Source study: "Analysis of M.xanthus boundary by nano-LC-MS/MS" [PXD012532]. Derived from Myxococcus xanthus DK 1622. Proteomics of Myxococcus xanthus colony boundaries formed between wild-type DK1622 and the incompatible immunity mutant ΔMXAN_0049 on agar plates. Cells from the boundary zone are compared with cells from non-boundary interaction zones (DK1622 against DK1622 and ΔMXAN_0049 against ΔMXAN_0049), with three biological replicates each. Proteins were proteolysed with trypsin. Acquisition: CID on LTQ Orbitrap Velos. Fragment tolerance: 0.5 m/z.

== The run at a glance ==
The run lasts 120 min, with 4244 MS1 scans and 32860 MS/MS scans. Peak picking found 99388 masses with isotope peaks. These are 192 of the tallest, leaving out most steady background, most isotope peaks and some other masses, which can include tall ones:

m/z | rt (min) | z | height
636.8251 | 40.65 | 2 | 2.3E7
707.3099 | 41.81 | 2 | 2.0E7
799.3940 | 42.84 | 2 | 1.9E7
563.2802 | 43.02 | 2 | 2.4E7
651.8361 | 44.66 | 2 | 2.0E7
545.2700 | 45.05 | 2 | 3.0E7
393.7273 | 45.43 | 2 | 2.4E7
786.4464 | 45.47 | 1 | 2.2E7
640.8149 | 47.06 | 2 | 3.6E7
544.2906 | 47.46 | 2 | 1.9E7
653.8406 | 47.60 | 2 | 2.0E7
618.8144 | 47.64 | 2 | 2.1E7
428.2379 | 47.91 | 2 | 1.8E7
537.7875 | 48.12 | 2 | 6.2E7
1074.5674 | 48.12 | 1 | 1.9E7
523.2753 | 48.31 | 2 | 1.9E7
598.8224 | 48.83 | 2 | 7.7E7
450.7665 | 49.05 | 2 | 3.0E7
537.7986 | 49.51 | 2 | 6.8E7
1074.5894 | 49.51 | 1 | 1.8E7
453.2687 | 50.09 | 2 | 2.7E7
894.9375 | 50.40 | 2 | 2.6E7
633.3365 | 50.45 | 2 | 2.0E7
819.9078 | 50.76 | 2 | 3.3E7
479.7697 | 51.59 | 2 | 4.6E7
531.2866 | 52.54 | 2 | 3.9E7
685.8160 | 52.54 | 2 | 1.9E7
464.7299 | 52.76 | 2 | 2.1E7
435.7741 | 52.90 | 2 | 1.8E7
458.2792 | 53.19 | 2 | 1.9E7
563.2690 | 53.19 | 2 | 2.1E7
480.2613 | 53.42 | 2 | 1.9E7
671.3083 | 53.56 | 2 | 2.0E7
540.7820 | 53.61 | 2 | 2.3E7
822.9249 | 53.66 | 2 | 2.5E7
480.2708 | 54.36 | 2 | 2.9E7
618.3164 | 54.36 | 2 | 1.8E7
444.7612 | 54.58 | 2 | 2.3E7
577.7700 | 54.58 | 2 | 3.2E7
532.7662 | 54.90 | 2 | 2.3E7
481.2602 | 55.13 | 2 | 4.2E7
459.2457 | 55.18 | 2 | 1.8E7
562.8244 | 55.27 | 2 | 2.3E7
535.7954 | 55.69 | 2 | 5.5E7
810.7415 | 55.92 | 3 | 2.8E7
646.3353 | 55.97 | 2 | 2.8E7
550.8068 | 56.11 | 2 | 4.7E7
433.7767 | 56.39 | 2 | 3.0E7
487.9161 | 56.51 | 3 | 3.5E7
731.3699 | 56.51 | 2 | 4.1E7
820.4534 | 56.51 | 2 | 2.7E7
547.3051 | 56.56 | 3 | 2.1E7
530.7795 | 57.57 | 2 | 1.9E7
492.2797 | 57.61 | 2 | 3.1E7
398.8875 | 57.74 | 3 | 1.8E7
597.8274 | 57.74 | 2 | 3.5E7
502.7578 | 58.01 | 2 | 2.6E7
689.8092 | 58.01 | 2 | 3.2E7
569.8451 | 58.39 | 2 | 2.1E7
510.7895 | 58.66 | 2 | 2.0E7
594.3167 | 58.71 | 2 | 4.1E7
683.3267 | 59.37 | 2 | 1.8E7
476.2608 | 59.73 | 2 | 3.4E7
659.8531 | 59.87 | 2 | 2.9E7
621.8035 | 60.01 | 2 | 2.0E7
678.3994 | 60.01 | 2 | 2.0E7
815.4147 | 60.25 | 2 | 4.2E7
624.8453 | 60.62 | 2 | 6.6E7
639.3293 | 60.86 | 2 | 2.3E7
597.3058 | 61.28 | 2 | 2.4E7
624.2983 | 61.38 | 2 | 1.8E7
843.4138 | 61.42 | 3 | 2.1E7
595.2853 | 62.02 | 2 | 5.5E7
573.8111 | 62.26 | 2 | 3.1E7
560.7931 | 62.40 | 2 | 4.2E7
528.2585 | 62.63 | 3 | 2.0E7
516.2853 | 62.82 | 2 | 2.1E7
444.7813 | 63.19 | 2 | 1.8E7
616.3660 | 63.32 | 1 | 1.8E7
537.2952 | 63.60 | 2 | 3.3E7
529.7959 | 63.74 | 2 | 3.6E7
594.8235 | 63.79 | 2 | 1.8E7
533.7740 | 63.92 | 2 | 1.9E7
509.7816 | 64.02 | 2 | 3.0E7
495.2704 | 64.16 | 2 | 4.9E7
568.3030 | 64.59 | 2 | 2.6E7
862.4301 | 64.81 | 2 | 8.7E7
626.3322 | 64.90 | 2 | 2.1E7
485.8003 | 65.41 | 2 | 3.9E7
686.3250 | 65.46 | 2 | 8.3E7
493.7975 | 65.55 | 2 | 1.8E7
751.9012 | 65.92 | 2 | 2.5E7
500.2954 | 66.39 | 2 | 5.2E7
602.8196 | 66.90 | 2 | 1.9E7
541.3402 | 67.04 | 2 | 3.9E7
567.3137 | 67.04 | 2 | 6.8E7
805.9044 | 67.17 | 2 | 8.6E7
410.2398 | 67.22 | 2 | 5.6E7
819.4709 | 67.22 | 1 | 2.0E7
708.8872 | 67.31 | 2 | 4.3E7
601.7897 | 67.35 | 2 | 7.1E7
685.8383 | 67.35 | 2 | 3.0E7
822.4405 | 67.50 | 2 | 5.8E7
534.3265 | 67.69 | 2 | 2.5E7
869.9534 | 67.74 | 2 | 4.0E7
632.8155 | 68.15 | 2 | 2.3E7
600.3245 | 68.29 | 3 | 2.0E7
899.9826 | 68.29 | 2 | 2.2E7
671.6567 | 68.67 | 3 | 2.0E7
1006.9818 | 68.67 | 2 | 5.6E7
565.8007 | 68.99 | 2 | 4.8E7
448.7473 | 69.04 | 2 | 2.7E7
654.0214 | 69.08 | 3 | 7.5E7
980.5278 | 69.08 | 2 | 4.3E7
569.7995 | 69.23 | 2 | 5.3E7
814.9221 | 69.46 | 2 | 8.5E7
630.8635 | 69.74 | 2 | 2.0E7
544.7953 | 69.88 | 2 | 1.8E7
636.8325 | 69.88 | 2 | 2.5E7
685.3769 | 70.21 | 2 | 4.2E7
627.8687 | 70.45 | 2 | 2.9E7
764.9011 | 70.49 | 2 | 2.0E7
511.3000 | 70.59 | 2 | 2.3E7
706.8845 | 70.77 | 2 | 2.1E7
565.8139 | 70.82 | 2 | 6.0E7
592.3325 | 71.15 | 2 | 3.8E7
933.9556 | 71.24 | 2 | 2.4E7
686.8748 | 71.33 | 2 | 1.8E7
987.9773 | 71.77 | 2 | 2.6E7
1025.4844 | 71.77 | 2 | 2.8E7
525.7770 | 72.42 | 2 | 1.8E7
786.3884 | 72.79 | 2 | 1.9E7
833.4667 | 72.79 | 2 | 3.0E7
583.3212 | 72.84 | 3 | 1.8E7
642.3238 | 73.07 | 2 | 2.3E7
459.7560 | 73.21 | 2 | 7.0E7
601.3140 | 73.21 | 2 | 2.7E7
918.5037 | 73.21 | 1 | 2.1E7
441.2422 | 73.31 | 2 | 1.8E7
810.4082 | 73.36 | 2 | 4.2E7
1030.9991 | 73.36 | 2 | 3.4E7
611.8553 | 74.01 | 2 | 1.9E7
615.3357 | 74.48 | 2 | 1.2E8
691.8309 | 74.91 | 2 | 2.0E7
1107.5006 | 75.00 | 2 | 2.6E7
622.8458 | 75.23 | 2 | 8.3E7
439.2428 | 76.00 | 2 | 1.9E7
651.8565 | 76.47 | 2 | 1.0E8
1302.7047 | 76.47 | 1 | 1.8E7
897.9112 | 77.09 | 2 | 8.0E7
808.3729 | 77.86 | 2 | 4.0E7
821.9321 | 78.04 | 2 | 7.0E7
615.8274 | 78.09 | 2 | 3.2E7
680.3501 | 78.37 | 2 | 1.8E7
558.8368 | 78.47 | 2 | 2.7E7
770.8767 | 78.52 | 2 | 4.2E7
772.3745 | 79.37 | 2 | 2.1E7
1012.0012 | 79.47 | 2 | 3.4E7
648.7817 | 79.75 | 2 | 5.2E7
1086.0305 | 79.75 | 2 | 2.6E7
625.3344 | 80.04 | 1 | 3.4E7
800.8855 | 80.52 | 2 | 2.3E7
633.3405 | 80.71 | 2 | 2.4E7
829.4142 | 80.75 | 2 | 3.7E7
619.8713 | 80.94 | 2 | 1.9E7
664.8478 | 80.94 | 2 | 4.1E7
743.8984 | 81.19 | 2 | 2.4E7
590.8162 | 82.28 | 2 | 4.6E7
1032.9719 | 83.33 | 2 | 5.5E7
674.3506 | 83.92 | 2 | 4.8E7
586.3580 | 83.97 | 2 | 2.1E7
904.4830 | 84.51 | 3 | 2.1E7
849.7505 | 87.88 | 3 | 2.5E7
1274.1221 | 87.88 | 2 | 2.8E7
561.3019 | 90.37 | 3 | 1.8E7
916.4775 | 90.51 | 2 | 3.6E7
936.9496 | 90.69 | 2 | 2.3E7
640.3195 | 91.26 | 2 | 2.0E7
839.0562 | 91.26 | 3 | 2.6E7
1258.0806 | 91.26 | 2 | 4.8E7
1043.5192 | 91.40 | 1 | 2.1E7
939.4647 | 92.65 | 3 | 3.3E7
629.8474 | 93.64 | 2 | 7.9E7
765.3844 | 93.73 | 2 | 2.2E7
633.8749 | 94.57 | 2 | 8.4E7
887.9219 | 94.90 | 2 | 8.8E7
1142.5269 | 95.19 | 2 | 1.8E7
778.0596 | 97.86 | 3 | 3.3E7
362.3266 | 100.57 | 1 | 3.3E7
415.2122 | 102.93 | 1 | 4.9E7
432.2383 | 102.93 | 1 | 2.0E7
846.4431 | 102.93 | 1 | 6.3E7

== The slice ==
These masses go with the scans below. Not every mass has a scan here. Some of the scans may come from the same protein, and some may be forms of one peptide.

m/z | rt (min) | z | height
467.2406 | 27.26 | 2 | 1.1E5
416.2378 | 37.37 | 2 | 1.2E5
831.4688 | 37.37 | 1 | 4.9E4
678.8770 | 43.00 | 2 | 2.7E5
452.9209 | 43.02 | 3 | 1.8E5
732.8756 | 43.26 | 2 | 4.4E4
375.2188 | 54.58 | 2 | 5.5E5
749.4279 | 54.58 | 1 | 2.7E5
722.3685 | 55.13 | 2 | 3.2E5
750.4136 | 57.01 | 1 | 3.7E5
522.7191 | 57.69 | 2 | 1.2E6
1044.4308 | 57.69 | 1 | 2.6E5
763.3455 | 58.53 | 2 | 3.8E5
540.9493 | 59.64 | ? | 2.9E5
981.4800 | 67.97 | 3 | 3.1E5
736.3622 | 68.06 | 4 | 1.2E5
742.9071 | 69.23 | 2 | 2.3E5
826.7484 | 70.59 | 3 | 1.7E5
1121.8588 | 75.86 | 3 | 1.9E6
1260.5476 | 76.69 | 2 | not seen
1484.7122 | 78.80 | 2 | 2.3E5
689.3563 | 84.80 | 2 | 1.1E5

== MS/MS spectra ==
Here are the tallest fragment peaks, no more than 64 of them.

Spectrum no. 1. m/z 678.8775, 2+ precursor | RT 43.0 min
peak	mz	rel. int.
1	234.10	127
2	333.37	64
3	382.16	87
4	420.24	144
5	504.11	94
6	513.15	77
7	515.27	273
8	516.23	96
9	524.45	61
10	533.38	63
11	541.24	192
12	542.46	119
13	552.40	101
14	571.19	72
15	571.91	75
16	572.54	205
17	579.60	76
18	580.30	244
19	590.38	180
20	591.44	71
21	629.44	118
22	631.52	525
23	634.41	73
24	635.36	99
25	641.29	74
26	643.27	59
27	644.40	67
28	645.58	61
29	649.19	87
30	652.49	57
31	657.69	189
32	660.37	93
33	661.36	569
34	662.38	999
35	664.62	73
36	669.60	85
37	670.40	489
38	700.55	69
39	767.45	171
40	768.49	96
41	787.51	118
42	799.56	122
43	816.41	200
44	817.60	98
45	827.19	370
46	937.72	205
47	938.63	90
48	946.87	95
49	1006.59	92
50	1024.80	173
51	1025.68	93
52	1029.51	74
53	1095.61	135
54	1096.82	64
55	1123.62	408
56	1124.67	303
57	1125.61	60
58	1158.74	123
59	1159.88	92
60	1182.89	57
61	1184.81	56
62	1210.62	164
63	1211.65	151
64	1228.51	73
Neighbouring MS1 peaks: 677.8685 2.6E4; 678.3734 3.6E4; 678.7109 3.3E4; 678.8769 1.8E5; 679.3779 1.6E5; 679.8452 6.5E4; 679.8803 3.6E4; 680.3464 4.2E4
Match: VVEGRPEGLSVSK
Assignment confidence: secure
Identified fragments: 234.10 = y2+, 333.37 = y3+, 420.24 = y4+, 533.38 = y5+, 590.38 = y6+, 816.41 = y8+, 1029.51 = y10+, 1158.74 = y11+, 629.44 = y12++, 541.24 = b5+, 767.45 = b7+, 937.72 = b9+, 1024.80 = b10+, 1123.62 = b11+, 1210.62 = b12+, 524.45 = b5-NH3+, 1006.59 = b10-H2O+, 1095.61 = a11+, 515.27 = y10++ or y5-H2O+, 591.44 = y6+ isotope, 768.49 = b7+ isotope, 817.60 = y8+ isotope, 938.63 = b9+ isotope, 1025.68 = b10+ isotope, 1124.67 = b11+ isotope, 1159.88 = y11+ isotope, 1211.65 = b12+ isotope

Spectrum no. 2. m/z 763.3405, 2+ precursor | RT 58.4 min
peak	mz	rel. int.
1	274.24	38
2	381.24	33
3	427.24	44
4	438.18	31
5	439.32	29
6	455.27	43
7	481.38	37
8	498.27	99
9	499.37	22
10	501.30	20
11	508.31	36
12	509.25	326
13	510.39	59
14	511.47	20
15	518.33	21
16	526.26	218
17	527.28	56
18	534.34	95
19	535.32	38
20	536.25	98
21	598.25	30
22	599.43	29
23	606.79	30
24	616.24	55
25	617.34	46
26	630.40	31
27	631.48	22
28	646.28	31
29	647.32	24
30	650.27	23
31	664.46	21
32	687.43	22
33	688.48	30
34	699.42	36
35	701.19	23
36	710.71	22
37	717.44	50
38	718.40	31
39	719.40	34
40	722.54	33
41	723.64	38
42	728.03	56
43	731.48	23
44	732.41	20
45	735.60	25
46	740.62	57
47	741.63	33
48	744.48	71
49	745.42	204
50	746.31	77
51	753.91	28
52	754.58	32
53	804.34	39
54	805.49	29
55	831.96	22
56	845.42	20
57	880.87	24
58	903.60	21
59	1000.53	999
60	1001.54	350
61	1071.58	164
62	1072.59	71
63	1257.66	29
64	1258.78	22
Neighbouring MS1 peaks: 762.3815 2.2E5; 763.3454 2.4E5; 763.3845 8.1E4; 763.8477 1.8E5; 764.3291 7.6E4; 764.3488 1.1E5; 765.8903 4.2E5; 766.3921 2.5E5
Match: GPNWAPVSAC[+57.0215]ATSAH
Assignment confidence: secure
Identified fragments: 646.28 = y6+, 717.44 = y7+, 804.34 = y8+, 903.60 = y9+, 1000.53 = y10+, 1071.58 = y11+, 536.25 = y11++, 1257.66 = y12+, 455.27 = b4+, 526.26 = b5+, 722.54 = b7+, 699.42 = y7-H2O+, 438.18 = b4-NH3+, 508.31 = b5-H2O+, 509.25 = b5-NH3+, 427.24 = a4+, 498.27 = a5+, 510.39 = b5-NH3+ isotope, 527.28 = b5+ isotope, 1001.54 = y10+ isotope, 1072.59 = y11+ isotope, 1258.78 = y12+ isotope

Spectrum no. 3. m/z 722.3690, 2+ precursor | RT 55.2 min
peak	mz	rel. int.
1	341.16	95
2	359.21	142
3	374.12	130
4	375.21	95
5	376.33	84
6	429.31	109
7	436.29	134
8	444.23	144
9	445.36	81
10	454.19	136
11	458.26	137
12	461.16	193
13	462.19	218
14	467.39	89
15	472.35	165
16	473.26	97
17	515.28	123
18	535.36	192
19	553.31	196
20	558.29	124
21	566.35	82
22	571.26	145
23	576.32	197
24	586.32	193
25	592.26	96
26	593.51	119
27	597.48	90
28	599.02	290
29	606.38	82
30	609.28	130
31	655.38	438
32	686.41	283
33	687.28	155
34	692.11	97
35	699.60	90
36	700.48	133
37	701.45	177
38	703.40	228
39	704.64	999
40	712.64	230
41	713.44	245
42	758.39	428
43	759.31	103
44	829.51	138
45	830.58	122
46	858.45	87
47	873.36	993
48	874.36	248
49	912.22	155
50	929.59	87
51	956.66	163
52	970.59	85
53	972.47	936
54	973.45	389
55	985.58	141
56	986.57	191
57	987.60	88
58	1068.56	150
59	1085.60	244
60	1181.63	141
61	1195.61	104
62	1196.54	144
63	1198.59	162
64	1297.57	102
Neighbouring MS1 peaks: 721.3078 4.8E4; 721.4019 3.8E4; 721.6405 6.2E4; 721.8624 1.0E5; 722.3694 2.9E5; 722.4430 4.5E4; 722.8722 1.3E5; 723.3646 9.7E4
Match: LGSTLVDGDAGPDVK
Assignment confidence: secure
Identified fragments: 458.26 = y4+, 515.28 = y5+, 586.32 = y6+, 701.45 = y7+, 758.39 = y8+, 873.36 = y9+, 972.47 = y10+, 1085.60 = y11+, 359.21 = b4+, 472.35 = b5+, 571.26 = b6+, 686.41 = b7+, 858.45 = b9+, 929.59 = b10+, 986.57 = b11+, 1198.59 = b13+, 1297.57 = b14+, 1068.56 = y11-NH3+, 341.16 = b4-H2O+, 553.31 = b6-H2O+, 444.23 = a5+, 713.44 = precursor-H2O++, 687.28 = b7+ isotope, 759.31 = y8+ isotope, 874.36 = y9+ isotope, 973.45 = y10+ isotope, 987.60 = b11+ isotope

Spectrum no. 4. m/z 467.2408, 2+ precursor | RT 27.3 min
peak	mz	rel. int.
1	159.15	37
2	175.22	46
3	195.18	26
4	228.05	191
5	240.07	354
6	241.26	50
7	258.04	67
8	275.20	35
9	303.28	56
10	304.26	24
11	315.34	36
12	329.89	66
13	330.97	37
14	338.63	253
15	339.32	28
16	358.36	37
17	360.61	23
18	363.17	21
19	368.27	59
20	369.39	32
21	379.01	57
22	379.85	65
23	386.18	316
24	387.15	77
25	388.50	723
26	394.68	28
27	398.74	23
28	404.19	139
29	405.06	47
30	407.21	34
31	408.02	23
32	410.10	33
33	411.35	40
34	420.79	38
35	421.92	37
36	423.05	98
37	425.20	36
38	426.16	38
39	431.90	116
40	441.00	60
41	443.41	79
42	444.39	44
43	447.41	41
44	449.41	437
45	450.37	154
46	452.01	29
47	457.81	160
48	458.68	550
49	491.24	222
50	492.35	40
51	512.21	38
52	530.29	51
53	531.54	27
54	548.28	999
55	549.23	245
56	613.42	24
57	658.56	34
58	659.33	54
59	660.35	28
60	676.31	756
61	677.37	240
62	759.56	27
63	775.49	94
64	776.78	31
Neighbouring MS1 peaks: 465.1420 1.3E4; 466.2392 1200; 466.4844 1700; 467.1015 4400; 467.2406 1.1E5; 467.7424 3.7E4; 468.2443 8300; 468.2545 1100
Match: ASVQGSTQR
Assignment confidence: secure
Identified fragments: 175.22 = y1+, 303.28 = y2+, 404.19 = y3+, 491.24 = y4+, 548.28 = y5+, 676.31 = y6+, 338.63 = y6++, 775.49 = y7+, 388.50 = y7++, 431.90 = y8++, 159.15 = b2+, 258.04 = b3+, 386.18 = b4+, 659.33 = y6-NH3+, 240.07 = b3-H2O+, 368.27 = b4-H2O+, 425.20 = b5-H2O+, 426.16 = b5-NH3+, 512.21 = b6-H2O+, 458.68 = precursor-H2O++, 405.06 = y3+ isotope, 492.35 = y4+ isotope, 549.23 = y5+ isotope, 660.35 = y6-NH3+ isotope, 677.37 = y6+ isotope

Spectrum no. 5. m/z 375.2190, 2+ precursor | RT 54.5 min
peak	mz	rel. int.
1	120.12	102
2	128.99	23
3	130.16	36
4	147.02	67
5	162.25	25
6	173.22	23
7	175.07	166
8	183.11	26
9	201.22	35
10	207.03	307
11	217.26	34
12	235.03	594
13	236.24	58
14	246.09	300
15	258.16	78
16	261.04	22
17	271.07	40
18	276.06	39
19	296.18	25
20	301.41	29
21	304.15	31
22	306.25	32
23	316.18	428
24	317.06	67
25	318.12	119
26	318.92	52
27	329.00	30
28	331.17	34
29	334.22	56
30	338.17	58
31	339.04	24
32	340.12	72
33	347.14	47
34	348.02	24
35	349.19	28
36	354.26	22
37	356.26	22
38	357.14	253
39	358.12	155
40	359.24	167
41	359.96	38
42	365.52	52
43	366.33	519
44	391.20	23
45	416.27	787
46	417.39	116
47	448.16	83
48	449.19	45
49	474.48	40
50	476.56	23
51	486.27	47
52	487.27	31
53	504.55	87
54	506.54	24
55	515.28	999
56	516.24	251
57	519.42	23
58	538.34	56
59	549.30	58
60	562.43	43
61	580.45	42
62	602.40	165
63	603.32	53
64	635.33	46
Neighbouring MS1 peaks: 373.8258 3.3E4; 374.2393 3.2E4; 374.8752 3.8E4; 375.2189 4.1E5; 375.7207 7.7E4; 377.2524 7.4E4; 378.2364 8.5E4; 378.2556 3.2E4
Match: FSVGIAR
Assignment confidence: secure
Identified fragments: 175.07 = y1+, 246.09 = y2+, 359.24 = y3+, 416.27 = y4+, 515.28 = y5+, 602.40 = y6+, 235.03 = b2+, 334.22 = b3+, 391.20 = b4+, 316.18 = b3-H2O+, 486.27 = b5-H2O+, 207.03 = a2+, 306.25 = a3+, 366.33 = precursor-H2O++, 417.39 = y4+ isotope, 516.24 = y5+ isotope, 603.32 = y6+ isotope

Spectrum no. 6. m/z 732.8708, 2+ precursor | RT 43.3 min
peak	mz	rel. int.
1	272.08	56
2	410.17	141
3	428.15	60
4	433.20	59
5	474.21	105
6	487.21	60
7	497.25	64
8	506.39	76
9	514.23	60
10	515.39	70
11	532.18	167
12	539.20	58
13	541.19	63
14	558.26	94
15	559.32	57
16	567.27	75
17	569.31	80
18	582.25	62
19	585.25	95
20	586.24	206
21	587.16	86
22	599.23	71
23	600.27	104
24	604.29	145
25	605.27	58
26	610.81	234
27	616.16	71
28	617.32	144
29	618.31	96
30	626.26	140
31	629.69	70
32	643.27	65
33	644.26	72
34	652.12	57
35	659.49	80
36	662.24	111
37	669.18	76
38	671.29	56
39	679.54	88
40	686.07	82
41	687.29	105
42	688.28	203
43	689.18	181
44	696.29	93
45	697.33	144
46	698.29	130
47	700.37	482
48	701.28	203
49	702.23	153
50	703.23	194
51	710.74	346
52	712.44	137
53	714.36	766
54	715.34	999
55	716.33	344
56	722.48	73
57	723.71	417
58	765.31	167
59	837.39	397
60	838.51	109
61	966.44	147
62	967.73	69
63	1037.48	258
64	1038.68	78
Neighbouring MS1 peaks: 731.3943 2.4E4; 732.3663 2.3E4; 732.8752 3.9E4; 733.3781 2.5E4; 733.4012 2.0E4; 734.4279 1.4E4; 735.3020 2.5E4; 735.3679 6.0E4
Match: AAATLAEHPEAVER
Assignment confidence: secure
Identified fragments: 474.21 = y4+, 700.37 = y6+, 837.39 = y7+, 966.44 = y8+, 1037.48 = y9+, 626.26 = y11++, 697.33 = y13++, 428.15 = b5+, 765.31 = b8+, 585.25 = y5-H2O+, 586.24 = y5-NH3+, 600.27 = a7+, 410.17 = b5-H2O+ or y7-H2O++, 723.71 = precursor-H2O++, 587.16 = y5-NH3+ isotope, 701.28 = y6+ isotope, 838.51 = y7+ isotope, 1038.68 = y9+ isotope

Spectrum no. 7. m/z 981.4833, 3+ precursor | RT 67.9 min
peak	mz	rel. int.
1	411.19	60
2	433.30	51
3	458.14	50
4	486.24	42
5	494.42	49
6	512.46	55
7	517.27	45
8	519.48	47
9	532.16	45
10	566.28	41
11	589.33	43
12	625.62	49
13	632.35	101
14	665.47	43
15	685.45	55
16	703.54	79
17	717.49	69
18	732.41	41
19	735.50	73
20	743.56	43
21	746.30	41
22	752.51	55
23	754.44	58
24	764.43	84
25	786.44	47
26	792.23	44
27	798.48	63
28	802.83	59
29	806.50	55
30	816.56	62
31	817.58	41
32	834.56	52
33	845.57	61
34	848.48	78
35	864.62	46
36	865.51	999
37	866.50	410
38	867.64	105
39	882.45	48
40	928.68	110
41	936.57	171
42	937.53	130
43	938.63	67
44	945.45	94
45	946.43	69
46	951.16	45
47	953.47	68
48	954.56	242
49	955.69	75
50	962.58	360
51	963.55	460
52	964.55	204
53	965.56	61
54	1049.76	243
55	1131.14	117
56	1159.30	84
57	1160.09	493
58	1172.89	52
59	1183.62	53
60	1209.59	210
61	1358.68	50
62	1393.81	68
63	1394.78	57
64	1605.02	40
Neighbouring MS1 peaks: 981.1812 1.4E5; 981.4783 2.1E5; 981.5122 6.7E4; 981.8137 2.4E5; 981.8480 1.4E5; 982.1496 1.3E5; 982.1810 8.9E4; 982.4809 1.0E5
Match: ILAEVVGYGANSDAYHVTQPAPEGEGAAR
Assignment confidence: probable
Identified fragments: 786.44 = y8+, 954.56 = y10+, 1183.62 = y12+, 928.68 = y18++, 1049.76 = y21++, 1131.14 = y22++, 1159.30 = y23++, 1358.68 = y27++, 845.57 = b8+, 486.24 = y5-NH3+, 936.57 = y10-H2O+, 945.45 = a10+, 937.53 = y10-H2O+ isotope, 955.69 = y10+ isotope

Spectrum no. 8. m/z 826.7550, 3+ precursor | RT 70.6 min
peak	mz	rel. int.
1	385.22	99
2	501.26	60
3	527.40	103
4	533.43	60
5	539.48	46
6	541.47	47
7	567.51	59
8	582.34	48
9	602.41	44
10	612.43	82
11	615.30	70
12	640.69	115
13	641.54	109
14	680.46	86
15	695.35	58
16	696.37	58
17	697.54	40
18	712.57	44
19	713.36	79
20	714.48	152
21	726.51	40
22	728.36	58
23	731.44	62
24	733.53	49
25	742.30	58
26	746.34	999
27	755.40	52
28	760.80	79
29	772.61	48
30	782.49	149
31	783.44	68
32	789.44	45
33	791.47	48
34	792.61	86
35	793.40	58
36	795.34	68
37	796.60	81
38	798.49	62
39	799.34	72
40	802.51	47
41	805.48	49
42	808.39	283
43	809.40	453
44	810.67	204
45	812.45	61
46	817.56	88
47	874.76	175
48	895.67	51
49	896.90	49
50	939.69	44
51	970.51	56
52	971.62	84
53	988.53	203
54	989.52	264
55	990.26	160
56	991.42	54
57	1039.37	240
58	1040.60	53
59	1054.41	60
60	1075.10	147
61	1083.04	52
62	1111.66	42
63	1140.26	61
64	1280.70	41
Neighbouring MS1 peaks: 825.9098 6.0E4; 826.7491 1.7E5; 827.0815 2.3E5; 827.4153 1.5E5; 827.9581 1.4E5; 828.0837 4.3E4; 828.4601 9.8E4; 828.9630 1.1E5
Match: AQMAVTESGIPIGPDAPHGYIPEK
Assignment confidence: probable
Identified fragments: 612.43 = y11++, 1280.70 = y12+, 640.69 = y12++, 746.34 = y14++, 802.51 = y15++, 874.76 = y17++, 989.52 = y19++, 1039.37 = y20++, 1140.26 = y22++, 501.26 = b5+, 602.41 = b6+, 731.44 = b7+, 988.53 = b10+, 385.22 = b4-NH3+, 713.36 = b7-H2O+, 970.51 = b10-H2O+, 809.40 = b17-H2O++

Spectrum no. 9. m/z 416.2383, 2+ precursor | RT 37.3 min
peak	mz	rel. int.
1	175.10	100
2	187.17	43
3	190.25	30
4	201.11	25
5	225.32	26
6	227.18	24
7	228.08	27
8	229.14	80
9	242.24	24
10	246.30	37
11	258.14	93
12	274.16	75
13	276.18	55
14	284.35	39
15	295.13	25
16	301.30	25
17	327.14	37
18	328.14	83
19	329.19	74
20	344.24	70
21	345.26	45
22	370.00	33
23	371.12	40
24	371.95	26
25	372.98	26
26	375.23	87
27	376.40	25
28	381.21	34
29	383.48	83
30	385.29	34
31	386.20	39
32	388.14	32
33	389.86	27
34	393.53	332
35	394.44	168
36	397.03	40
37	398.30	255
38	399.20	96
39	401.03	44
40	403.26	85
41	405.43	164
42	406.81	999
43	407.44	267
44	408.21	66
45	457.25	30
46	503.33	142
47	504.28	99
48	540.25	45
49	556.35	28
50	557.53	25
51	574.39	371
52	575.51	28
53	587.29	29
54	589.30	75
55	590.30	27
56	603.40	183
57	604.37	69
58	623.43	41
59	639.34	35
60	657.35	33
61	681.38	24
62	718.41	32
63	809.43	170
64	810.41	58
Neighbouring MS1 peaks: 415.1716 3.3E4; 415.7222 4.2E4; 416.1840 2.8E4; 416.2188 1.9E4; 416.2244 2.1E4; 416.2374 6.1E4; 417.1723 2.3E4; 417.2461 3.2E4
Match: SGIAQVTR
Assignment confidence: secure
Identified fragments: 175.10 = y1+, 276.18 = y2+, 375.23 = y3+, 503.33 = y4+, 574.39 = y5+, 258.14 = b3+, 457.25 = b5+, 657.35 = b7+, 639.34 = b7-H2O+, 406.81 = precursor-H2O++, 376.40 = y3+ isotope, 575.51 = y5+ isotope

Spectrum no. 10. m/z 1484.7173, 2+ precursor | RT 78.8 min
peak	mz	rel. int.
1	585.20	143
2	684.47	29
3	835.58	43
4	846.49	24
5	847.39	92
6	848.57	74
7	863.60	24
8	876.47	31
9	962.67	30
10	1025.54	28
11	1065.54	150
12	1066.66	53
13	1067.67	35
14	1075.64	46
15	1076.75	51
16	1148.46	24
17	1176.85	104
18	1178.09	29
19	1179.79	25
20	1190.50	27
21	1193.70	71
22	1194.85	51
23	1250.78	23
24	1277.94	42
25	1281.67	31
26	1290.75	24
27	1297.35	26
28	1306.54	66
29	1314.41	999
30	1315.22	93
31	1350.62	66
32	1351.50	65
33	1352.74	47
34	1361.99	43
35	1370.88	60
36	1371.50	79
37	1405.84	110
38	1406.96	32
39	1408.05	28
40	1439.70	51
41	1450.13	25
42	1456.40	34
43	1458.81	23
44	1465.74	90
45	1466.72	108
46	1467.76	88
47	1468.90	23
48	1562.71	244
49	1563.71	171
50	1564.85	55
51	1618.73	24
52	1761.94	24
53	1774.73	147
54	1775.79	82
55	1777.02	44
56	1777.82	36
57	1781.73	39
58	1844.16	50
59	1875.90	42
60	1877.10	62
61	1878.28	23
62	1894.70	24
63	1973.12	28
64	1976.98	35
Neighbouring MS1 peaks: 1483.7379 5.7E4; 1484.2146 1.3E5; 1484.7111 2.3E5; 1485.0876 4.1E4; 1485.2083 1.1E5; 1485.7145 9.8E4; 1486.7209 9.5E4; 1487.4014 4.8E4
Match: NILPPTINQTTPDPDC[+57.0215]DLDYVPNQAR via the M+1 peak
Assignment confidence: probable
Identified fragments: 585.20 = y5+, 684.47 = y6+, 847.39 = y7+, 962.67 = y8+, 1190.50 = y10+, 1350.62 = y11+, 1465.74 = y12+, 1562.71 = y13+, 1774.73 = y15+, 1976.98 = y17+, 1314.41 = y23++, 1370.88 = y24++, 863.60 = b8+, 1193.70 = b11+, 1290.75 = b12+, 1405.84 = b13+, 846.49 = b8-NH3+, 1176.85 = b11-NH3+, 835.58 = a8+, 1194.85 = b11+ isotope, 1351.50 = y11+ isotope, 1406.96 = b13+ isotope, 1563.71 = y13+ isotope, 1775.79 = y15+ isotope

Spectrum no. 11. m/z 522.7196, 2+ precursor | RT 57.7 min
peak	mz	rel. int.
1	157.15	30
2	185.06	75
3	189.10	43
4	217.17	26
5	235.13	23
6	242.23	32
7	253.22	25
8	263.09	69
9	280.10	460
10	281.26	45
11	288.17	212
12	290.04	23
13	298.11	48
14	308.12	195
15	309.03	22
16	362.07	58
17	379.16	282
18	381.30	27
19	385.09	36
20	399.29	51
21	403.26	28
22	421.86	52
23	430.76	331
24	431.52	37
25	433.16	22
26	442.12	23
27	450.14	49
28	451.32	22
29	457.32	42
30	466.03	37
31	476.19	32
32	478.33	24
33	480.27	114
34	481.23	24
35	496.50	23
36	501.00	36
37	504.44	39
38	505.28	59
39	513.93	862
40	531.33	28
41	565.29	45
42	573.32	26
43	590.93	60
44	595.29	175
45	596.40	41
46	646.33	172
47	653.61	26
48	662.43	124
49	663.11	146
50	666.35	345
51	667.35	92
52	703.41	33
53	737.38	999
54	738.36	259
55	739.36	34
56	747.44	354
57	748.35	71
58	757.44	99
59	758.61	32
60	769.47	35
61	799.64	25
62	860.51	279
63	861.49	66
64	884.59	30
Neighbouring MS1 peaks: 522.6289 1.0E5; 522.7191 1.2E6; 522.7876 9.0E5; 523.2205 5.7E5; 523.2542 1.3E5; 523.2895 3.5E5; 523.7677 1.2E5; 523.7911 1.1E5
Match: C[+57.0215]FAADMAMK
Assignment confidence: secure
Identified fragments: 480.27 = y4+, 595.29 = y5+, 666.35 = y6+, 737.38 = y7+, 308.12 = b2+, 379.16 = b3+, 450.14 = b4+, 565.29 = b5+, 290.04 = b2-H2O+, 280.10 = a2+, 513.93 = precursor-H2O++, 481.23 = y4+ isotope, 596.40 = y5+ isotope, 667.35 = y6+ isotope, 738.36 = y7+ isotope

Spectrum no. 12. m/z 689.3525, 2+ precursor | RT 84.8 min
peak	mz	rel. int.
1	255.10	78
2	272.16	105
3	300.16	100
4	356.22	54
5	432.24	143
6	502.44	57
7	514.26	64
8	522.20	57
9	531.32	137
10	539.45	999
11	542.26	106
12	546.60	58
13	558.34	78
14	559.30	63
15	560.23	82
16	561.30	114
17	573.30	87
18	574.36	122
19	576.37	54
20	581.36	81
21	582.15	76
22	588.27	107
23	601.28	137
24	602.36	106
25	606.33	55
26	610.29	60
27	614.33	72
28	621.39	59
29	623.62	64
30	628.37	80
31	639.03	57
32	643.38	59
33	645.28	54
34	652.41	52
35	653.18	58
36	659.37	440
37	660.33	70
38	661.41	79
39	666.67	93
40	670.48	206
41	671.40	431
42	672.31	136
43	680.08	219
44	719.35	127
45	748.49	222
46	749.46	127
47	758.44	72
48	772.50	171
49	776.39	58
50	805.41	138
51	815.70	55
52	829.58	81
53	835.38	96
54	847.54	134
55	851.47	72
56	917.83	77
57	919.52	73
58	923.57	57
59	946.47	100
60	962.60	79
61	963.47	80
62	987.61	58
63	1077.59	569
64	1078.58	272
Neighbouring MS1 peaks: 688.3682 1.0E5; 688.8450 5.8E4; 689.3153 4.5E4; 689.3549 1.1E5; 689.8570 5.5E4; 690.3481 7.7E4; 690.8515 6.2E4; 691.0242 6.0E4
Match: ELTDFLGAVEQR
Assignment confidence: secure
Identified fragments: 432.24 = y3+, 531.32 = y4+, 602.36 = y5+, 659.37 = y6+, 772.50 = y7+, 919.52 = y8+, 606.33 = b5+, 719.35 = b6+, 776.39 = b7+, 847.54 = b8+, 946.47 = b9+, 514.26 = y4-NH3+, 588.27 = b5-H2O+, 758.44 = b7-H2O+, 660.33 = y6+ isotope

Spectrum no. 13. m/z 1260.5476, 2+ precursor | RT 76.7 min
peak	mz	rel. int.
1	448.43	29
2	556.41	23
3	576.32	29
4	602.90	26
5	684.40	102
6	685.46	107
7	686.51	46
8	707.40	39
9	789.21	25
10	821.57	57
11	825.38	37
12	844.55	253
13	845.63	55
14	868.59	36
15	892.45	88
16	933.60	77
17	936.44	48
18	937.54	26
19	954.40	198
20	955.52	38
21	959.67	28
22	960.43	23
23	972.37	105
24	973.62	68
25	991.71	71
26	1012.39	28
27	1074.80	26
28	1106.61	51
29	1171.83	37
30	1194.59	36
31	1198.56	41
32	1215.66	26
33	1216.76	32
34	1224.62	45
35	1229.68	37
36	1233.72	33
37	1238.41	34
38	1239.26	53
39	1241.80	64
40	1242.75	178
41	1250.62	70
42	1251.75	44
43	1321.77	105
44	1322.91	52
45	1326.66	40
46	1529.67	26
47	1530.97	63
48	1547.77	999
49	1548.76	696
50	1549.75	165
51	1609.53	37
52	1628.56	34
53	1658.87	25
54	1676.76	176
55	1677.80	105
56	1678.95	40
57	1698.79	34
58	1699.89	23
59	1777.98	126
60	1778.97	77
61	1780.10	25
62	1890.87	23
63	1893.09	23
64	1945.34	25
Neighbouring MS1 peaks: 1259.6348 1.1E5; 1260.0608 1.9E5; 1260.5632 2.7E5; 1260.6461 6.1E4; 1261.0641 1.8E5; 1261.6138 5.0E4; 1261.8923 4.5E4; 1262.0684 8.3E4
Match: FSSFC[+57.0215]LTEPEAGSDVANMQTTAR via the M+1 peak
Assignment confidence: probable
Identified fragments: 448.43 = y4+, 576.32 = y5+, 707.40 = y6+, 821.57 = y7+, 892.45 = y8+, 991.71 = y9+, 1106.61 = y10+, 1250.62 = y12+, 1321.77 = y13+, 1547.77 = y15+, 1676.76 = y16+, 1777.98 = y17+, 1890.87 = y18+, 972.37 = b8+, 1198.56 = b10+, 1326.66 = b12+, 1698.79 = b16+, 1233.72 = y12-NH3+, 1529.67 = y15-H2O+, 1658.87 = y16-H2O+, 825.38 = b7-H2O+, 954.40 = b8-H2O+, 955.52 = b8-H2O+ isotope, 1251.75 = y12+ isotope, 1322.91 = y13+ isotope, 1548.76 = y15+ isotope, 1677.80 = y16+ isotope, 1699.89 = b16+ isotope, 1778.97 = y17+ isotope

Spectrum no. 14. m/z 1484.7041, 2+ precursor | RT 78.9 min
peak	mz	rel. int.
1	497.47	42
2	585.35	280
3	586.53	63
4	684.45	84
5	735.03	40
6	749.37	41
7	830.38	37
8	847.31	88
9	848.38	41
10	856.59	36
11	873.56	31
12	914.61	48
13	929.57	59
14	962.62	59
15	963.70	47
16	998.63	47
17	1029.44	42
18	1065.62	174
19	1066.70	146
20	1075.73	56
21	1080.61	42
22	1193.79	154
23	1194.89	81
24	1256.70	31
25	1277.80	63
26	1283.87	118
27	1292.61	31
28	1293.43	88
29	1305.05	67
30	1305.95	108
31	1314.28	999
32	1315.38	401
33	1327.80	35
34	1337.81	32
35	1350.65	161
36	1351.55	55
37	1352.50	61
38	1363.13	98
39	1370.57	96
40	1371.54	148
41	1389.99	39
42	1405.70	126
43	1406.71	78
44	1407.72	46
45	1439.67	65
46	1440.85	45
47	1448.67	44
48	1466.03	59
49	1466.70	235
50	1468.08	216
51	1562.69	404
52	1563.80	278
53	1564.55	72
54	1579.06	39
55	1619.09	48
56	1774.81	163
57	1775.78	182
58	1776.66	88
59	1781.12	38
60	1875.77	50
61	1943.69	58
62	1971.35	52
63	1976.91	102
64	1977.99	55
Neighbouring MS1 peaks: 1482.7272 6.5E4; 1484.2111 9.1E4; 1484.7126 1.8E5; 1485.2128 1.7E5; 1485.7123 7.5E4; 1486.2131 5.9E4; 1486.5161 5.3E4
Match: NILPPTINQTTPDPDC[+57.0215]DLDYVPNQAR via the M+1 peak
Assignment confidence: uncertain
Could also be: NILPPTIN[+0.9840]QTTPDPDC[+57.0215]DLDYVPNQAR (outside chance); NILPPTINQ[+0.9840]TTPDPDC[+57.0215]DLDYVPNQAR (outside chance); N[+0.9840]ILPPTINQTTPDPDC[+57.0215]DLDYVPNQAR (outside chance)
Identified fragments (best match): 585.35 = y5+, 684.45 = y6+, 847.31 = y7+, 962.62 = y8+, 1350.65 = y11+, 1562.69 = y13+, 1774.81 = y15+, 1976.91 = y17+, 1314.28 = y23++, 1370.57 = y24++, 749.37 = b7+, 1193.79 = b11+, 1405.70 = b13+, 1448.67 = y12-NH3+, 929.57 = y16-H2O++, 1256.70 = y22-H2O++, 586.53 = y5+ isotope, 848.38 = y7+ isotope, 1194.89 = b11+ isotope, 1351.55 = y11+ isotope, 1406.71 = b13+ isotope, 1563.80 = y13+ isotope, 1775.78 = y15+ isotope

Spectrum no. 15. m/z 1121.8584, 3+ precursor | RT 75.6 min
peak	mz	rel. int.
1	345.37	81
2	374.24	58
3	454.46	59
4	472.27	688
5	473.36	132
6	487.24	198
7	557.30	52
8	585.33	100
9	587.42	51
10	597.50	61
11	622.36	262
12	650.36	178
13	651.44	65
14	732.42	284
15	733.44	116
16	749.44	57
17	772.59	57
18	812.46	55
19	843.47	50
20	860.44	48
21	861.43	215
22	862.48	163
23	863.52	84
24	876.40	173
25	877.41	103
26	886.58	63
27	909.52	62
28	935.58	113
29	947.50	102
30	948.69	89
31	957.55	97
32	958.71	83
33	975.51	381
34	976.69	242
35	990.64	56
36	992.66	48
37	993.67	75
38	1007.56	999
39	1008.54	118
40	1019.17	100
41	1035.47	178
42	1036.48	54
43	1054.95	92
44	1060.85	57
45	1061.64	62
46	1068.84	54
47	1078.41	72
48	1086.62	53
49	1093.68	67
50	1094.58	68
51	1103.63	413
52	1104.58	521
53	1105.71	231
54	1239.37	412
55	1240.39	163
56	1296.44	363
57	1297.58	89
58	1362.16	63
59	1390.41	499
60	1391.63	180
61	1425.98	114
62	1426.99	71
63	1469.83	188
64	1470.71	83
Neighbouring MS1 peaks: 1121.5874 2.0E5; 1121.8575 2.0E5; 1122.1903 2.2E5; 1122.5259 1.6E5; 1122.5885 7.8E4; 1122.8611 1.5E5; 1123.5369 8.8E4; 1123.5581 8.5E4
Match: LALQSAGMNPEDVGYIN[+0.9840]AHGTSTPFNDANETK
Assignment confidence: uncertain
Could also be: LALQSAGMNPEDVGYINAHGTSTPFN[+0.9840]DANETK (outside chance); LALQSAGMNPEDVGYINAHGTSTPFNDAN[+0.9840]ETK (outside chance)
Localization is not certain.
Identified fragments (best match): 1035.47 = y9+, 909.52 = y17++, 1239.37 = y23++, 1296.44 = y24++, 1362.16 = y25++, 1390.41 = y26++, 1425.98 = y27++, 1469.83 = y28++, 772.59 = b8+, 886.58 = b9+, 1094.58 = b11-H2O+, 1036.48 = y9+ isotope

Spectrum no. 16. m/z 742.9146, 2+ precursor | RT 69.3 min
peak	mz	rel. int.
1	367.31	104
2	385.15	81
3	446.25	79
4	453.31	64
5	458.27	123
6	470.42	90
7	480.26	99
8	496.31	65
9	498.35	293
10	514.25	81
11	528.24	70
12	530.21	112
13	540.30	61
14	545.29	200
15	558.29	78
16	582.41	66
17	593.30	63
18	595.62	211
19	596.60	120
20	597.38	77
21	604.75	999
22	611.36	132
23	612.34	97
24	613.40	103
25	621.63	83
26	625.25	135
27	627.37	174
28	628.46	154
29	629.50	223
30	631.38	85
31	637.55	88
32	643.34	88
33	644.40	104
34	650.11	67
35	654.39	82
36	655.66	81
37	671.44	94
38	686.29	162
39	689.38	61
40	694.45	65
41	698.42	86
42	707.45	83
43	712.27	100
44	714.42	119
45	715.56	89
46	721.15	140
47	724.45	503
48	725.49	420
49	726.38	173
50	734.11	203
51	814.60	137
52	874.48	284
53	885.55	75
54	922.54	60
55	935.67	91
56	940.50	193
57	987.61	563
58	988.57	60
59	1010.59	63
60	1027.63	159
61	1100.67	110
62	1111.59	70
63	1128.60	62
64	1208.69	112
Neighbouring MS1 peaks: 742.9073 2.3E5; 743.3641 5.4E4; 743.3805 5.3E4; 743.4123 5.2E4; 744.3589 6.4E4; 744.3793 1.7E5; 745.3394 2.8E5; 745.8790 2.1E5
Match: ELAAIIQDNATAVR
Assignment confidence: probable
Identified fragments: 446.25 = y4+, 631.38 = y6+, 874.48 = y8+, 987.61 = y9+, 1100.67 = y10+, 385.15 = b4+, 498.35 = b5+, 611.36 = b6+, 367.31 = b4-H2O+, 480.26 = b5-H2O+, 593.30 = b6-H2O+, 470.42 = a5+, 734.11 = precursor-H2O++, 988.57 = y9+ isotope

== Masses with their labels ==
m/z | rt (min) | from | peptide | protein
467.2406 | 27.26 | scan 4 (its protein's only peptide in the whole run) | ASVQGSTQR | rpmB (rests on one peptide)
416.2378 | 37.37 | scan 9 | SGIAQVTR | fabF
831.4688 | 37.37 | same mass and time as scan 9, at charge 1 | SGIAQVTR | fabF
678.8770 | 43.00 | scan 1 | VVEGRPEGLSVSK | Acyl-CoA dehydrogenase (Q1CZW5)
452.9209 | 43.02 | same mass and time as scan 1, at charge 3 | VVEGRPEGLSVSK | Acyl-CoA dehydrogenase (Q1CZW5)
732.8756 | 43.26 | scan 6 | AAATLAEHPEAVER | Polyprenyl synthase family protein (Q1D658)
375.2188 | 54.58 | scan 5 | FSVGIAR | Acyl-CoA dehydrogenase (Q1CZW5)
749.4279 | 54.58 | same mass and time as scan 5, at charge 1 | FSVGIAR | Acyl-CoA dehydrogenase (Q1CZW5)
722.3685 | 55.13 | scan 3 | LGSTLVDGDAGPDVK | Polyprenyl synthase family protein (Q1D658)
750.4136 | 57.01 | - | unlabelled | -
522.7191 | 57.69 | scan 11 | C[+57.0215]FAADMAMK | Acyl-CoA dehydrogenase (Q1CZW5)
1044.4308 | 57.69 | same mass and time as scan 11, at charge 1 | C[+57.0215]FAADMAMK | Acyl-CoA dehydrogenase (Q1CZW5)
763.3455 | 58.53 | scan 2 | GPNWAPVSAC[+57.0215]ATSAH | fabF
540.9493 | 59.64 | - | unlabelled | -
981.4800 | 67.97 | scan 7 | ILAEVVGYGANSDAYHVTQPAPEGEGAAR | fabF
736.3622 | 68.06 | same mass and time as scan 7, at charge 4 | ILAEVVGYGANSDAYHVTQPAPEGEGAAR | fabF
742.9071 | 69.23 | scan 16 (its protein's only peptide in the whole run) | ELAAIIQDNATAVR | Methyl-accepting chemotaxis protein (Q1DDY4) (rests on one peptide)
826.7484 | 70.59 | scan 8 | AQMAVTESGIPIGPDAPHGYIPEK | fabF
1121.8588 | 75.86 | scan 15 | LALQSAGMNPEDVGYIN[+0.9840]AHGTSTPFNDANETK (uncertain) | fabF, if the peptide is right
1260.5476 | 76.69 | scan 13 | FSSFC[+57.0215]LTEPEAGSDVANMQTTAR via the M+1 peak | Acyl-CoA dehydrogenase (Q1CZW5)
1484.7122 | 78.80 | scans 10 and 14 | NILPPTINQTTPDPDC[+57.0215]DLDYVPNQAR via the M+1 peak | fabF
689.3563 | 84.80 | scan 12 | ELTDFLGAVEQR | Polyprenyl synthase family protein (Q1D658)

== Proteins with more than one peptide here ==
- Scans 1, 5, 11 and 13: 4 peptides of Acyl-CoA dehydrogenase (MXAN_5921, Q1CZW5). These scans cover residues 136-158, 201-213, 265-271 and 337-345 of its 395 residues.
- Scans 2, 7, 8, 9, 10 and 14: 5 peptides of 3-oxoacyl-[acyl-carrier-protein] synthase 2 (fabF, Q1D343). These scans cover residues 33-40, 82-105, 160-174, 259-287 and 366-391 of its 417 residues. Scan 15 may belong here too.
- Scans 3, 6 and 12: 3 peptides of Polyprenyl synthase family protein (MXAN_3678, Q1D658). These scans cover residues 6-32 and 185-198 of its 332 residues.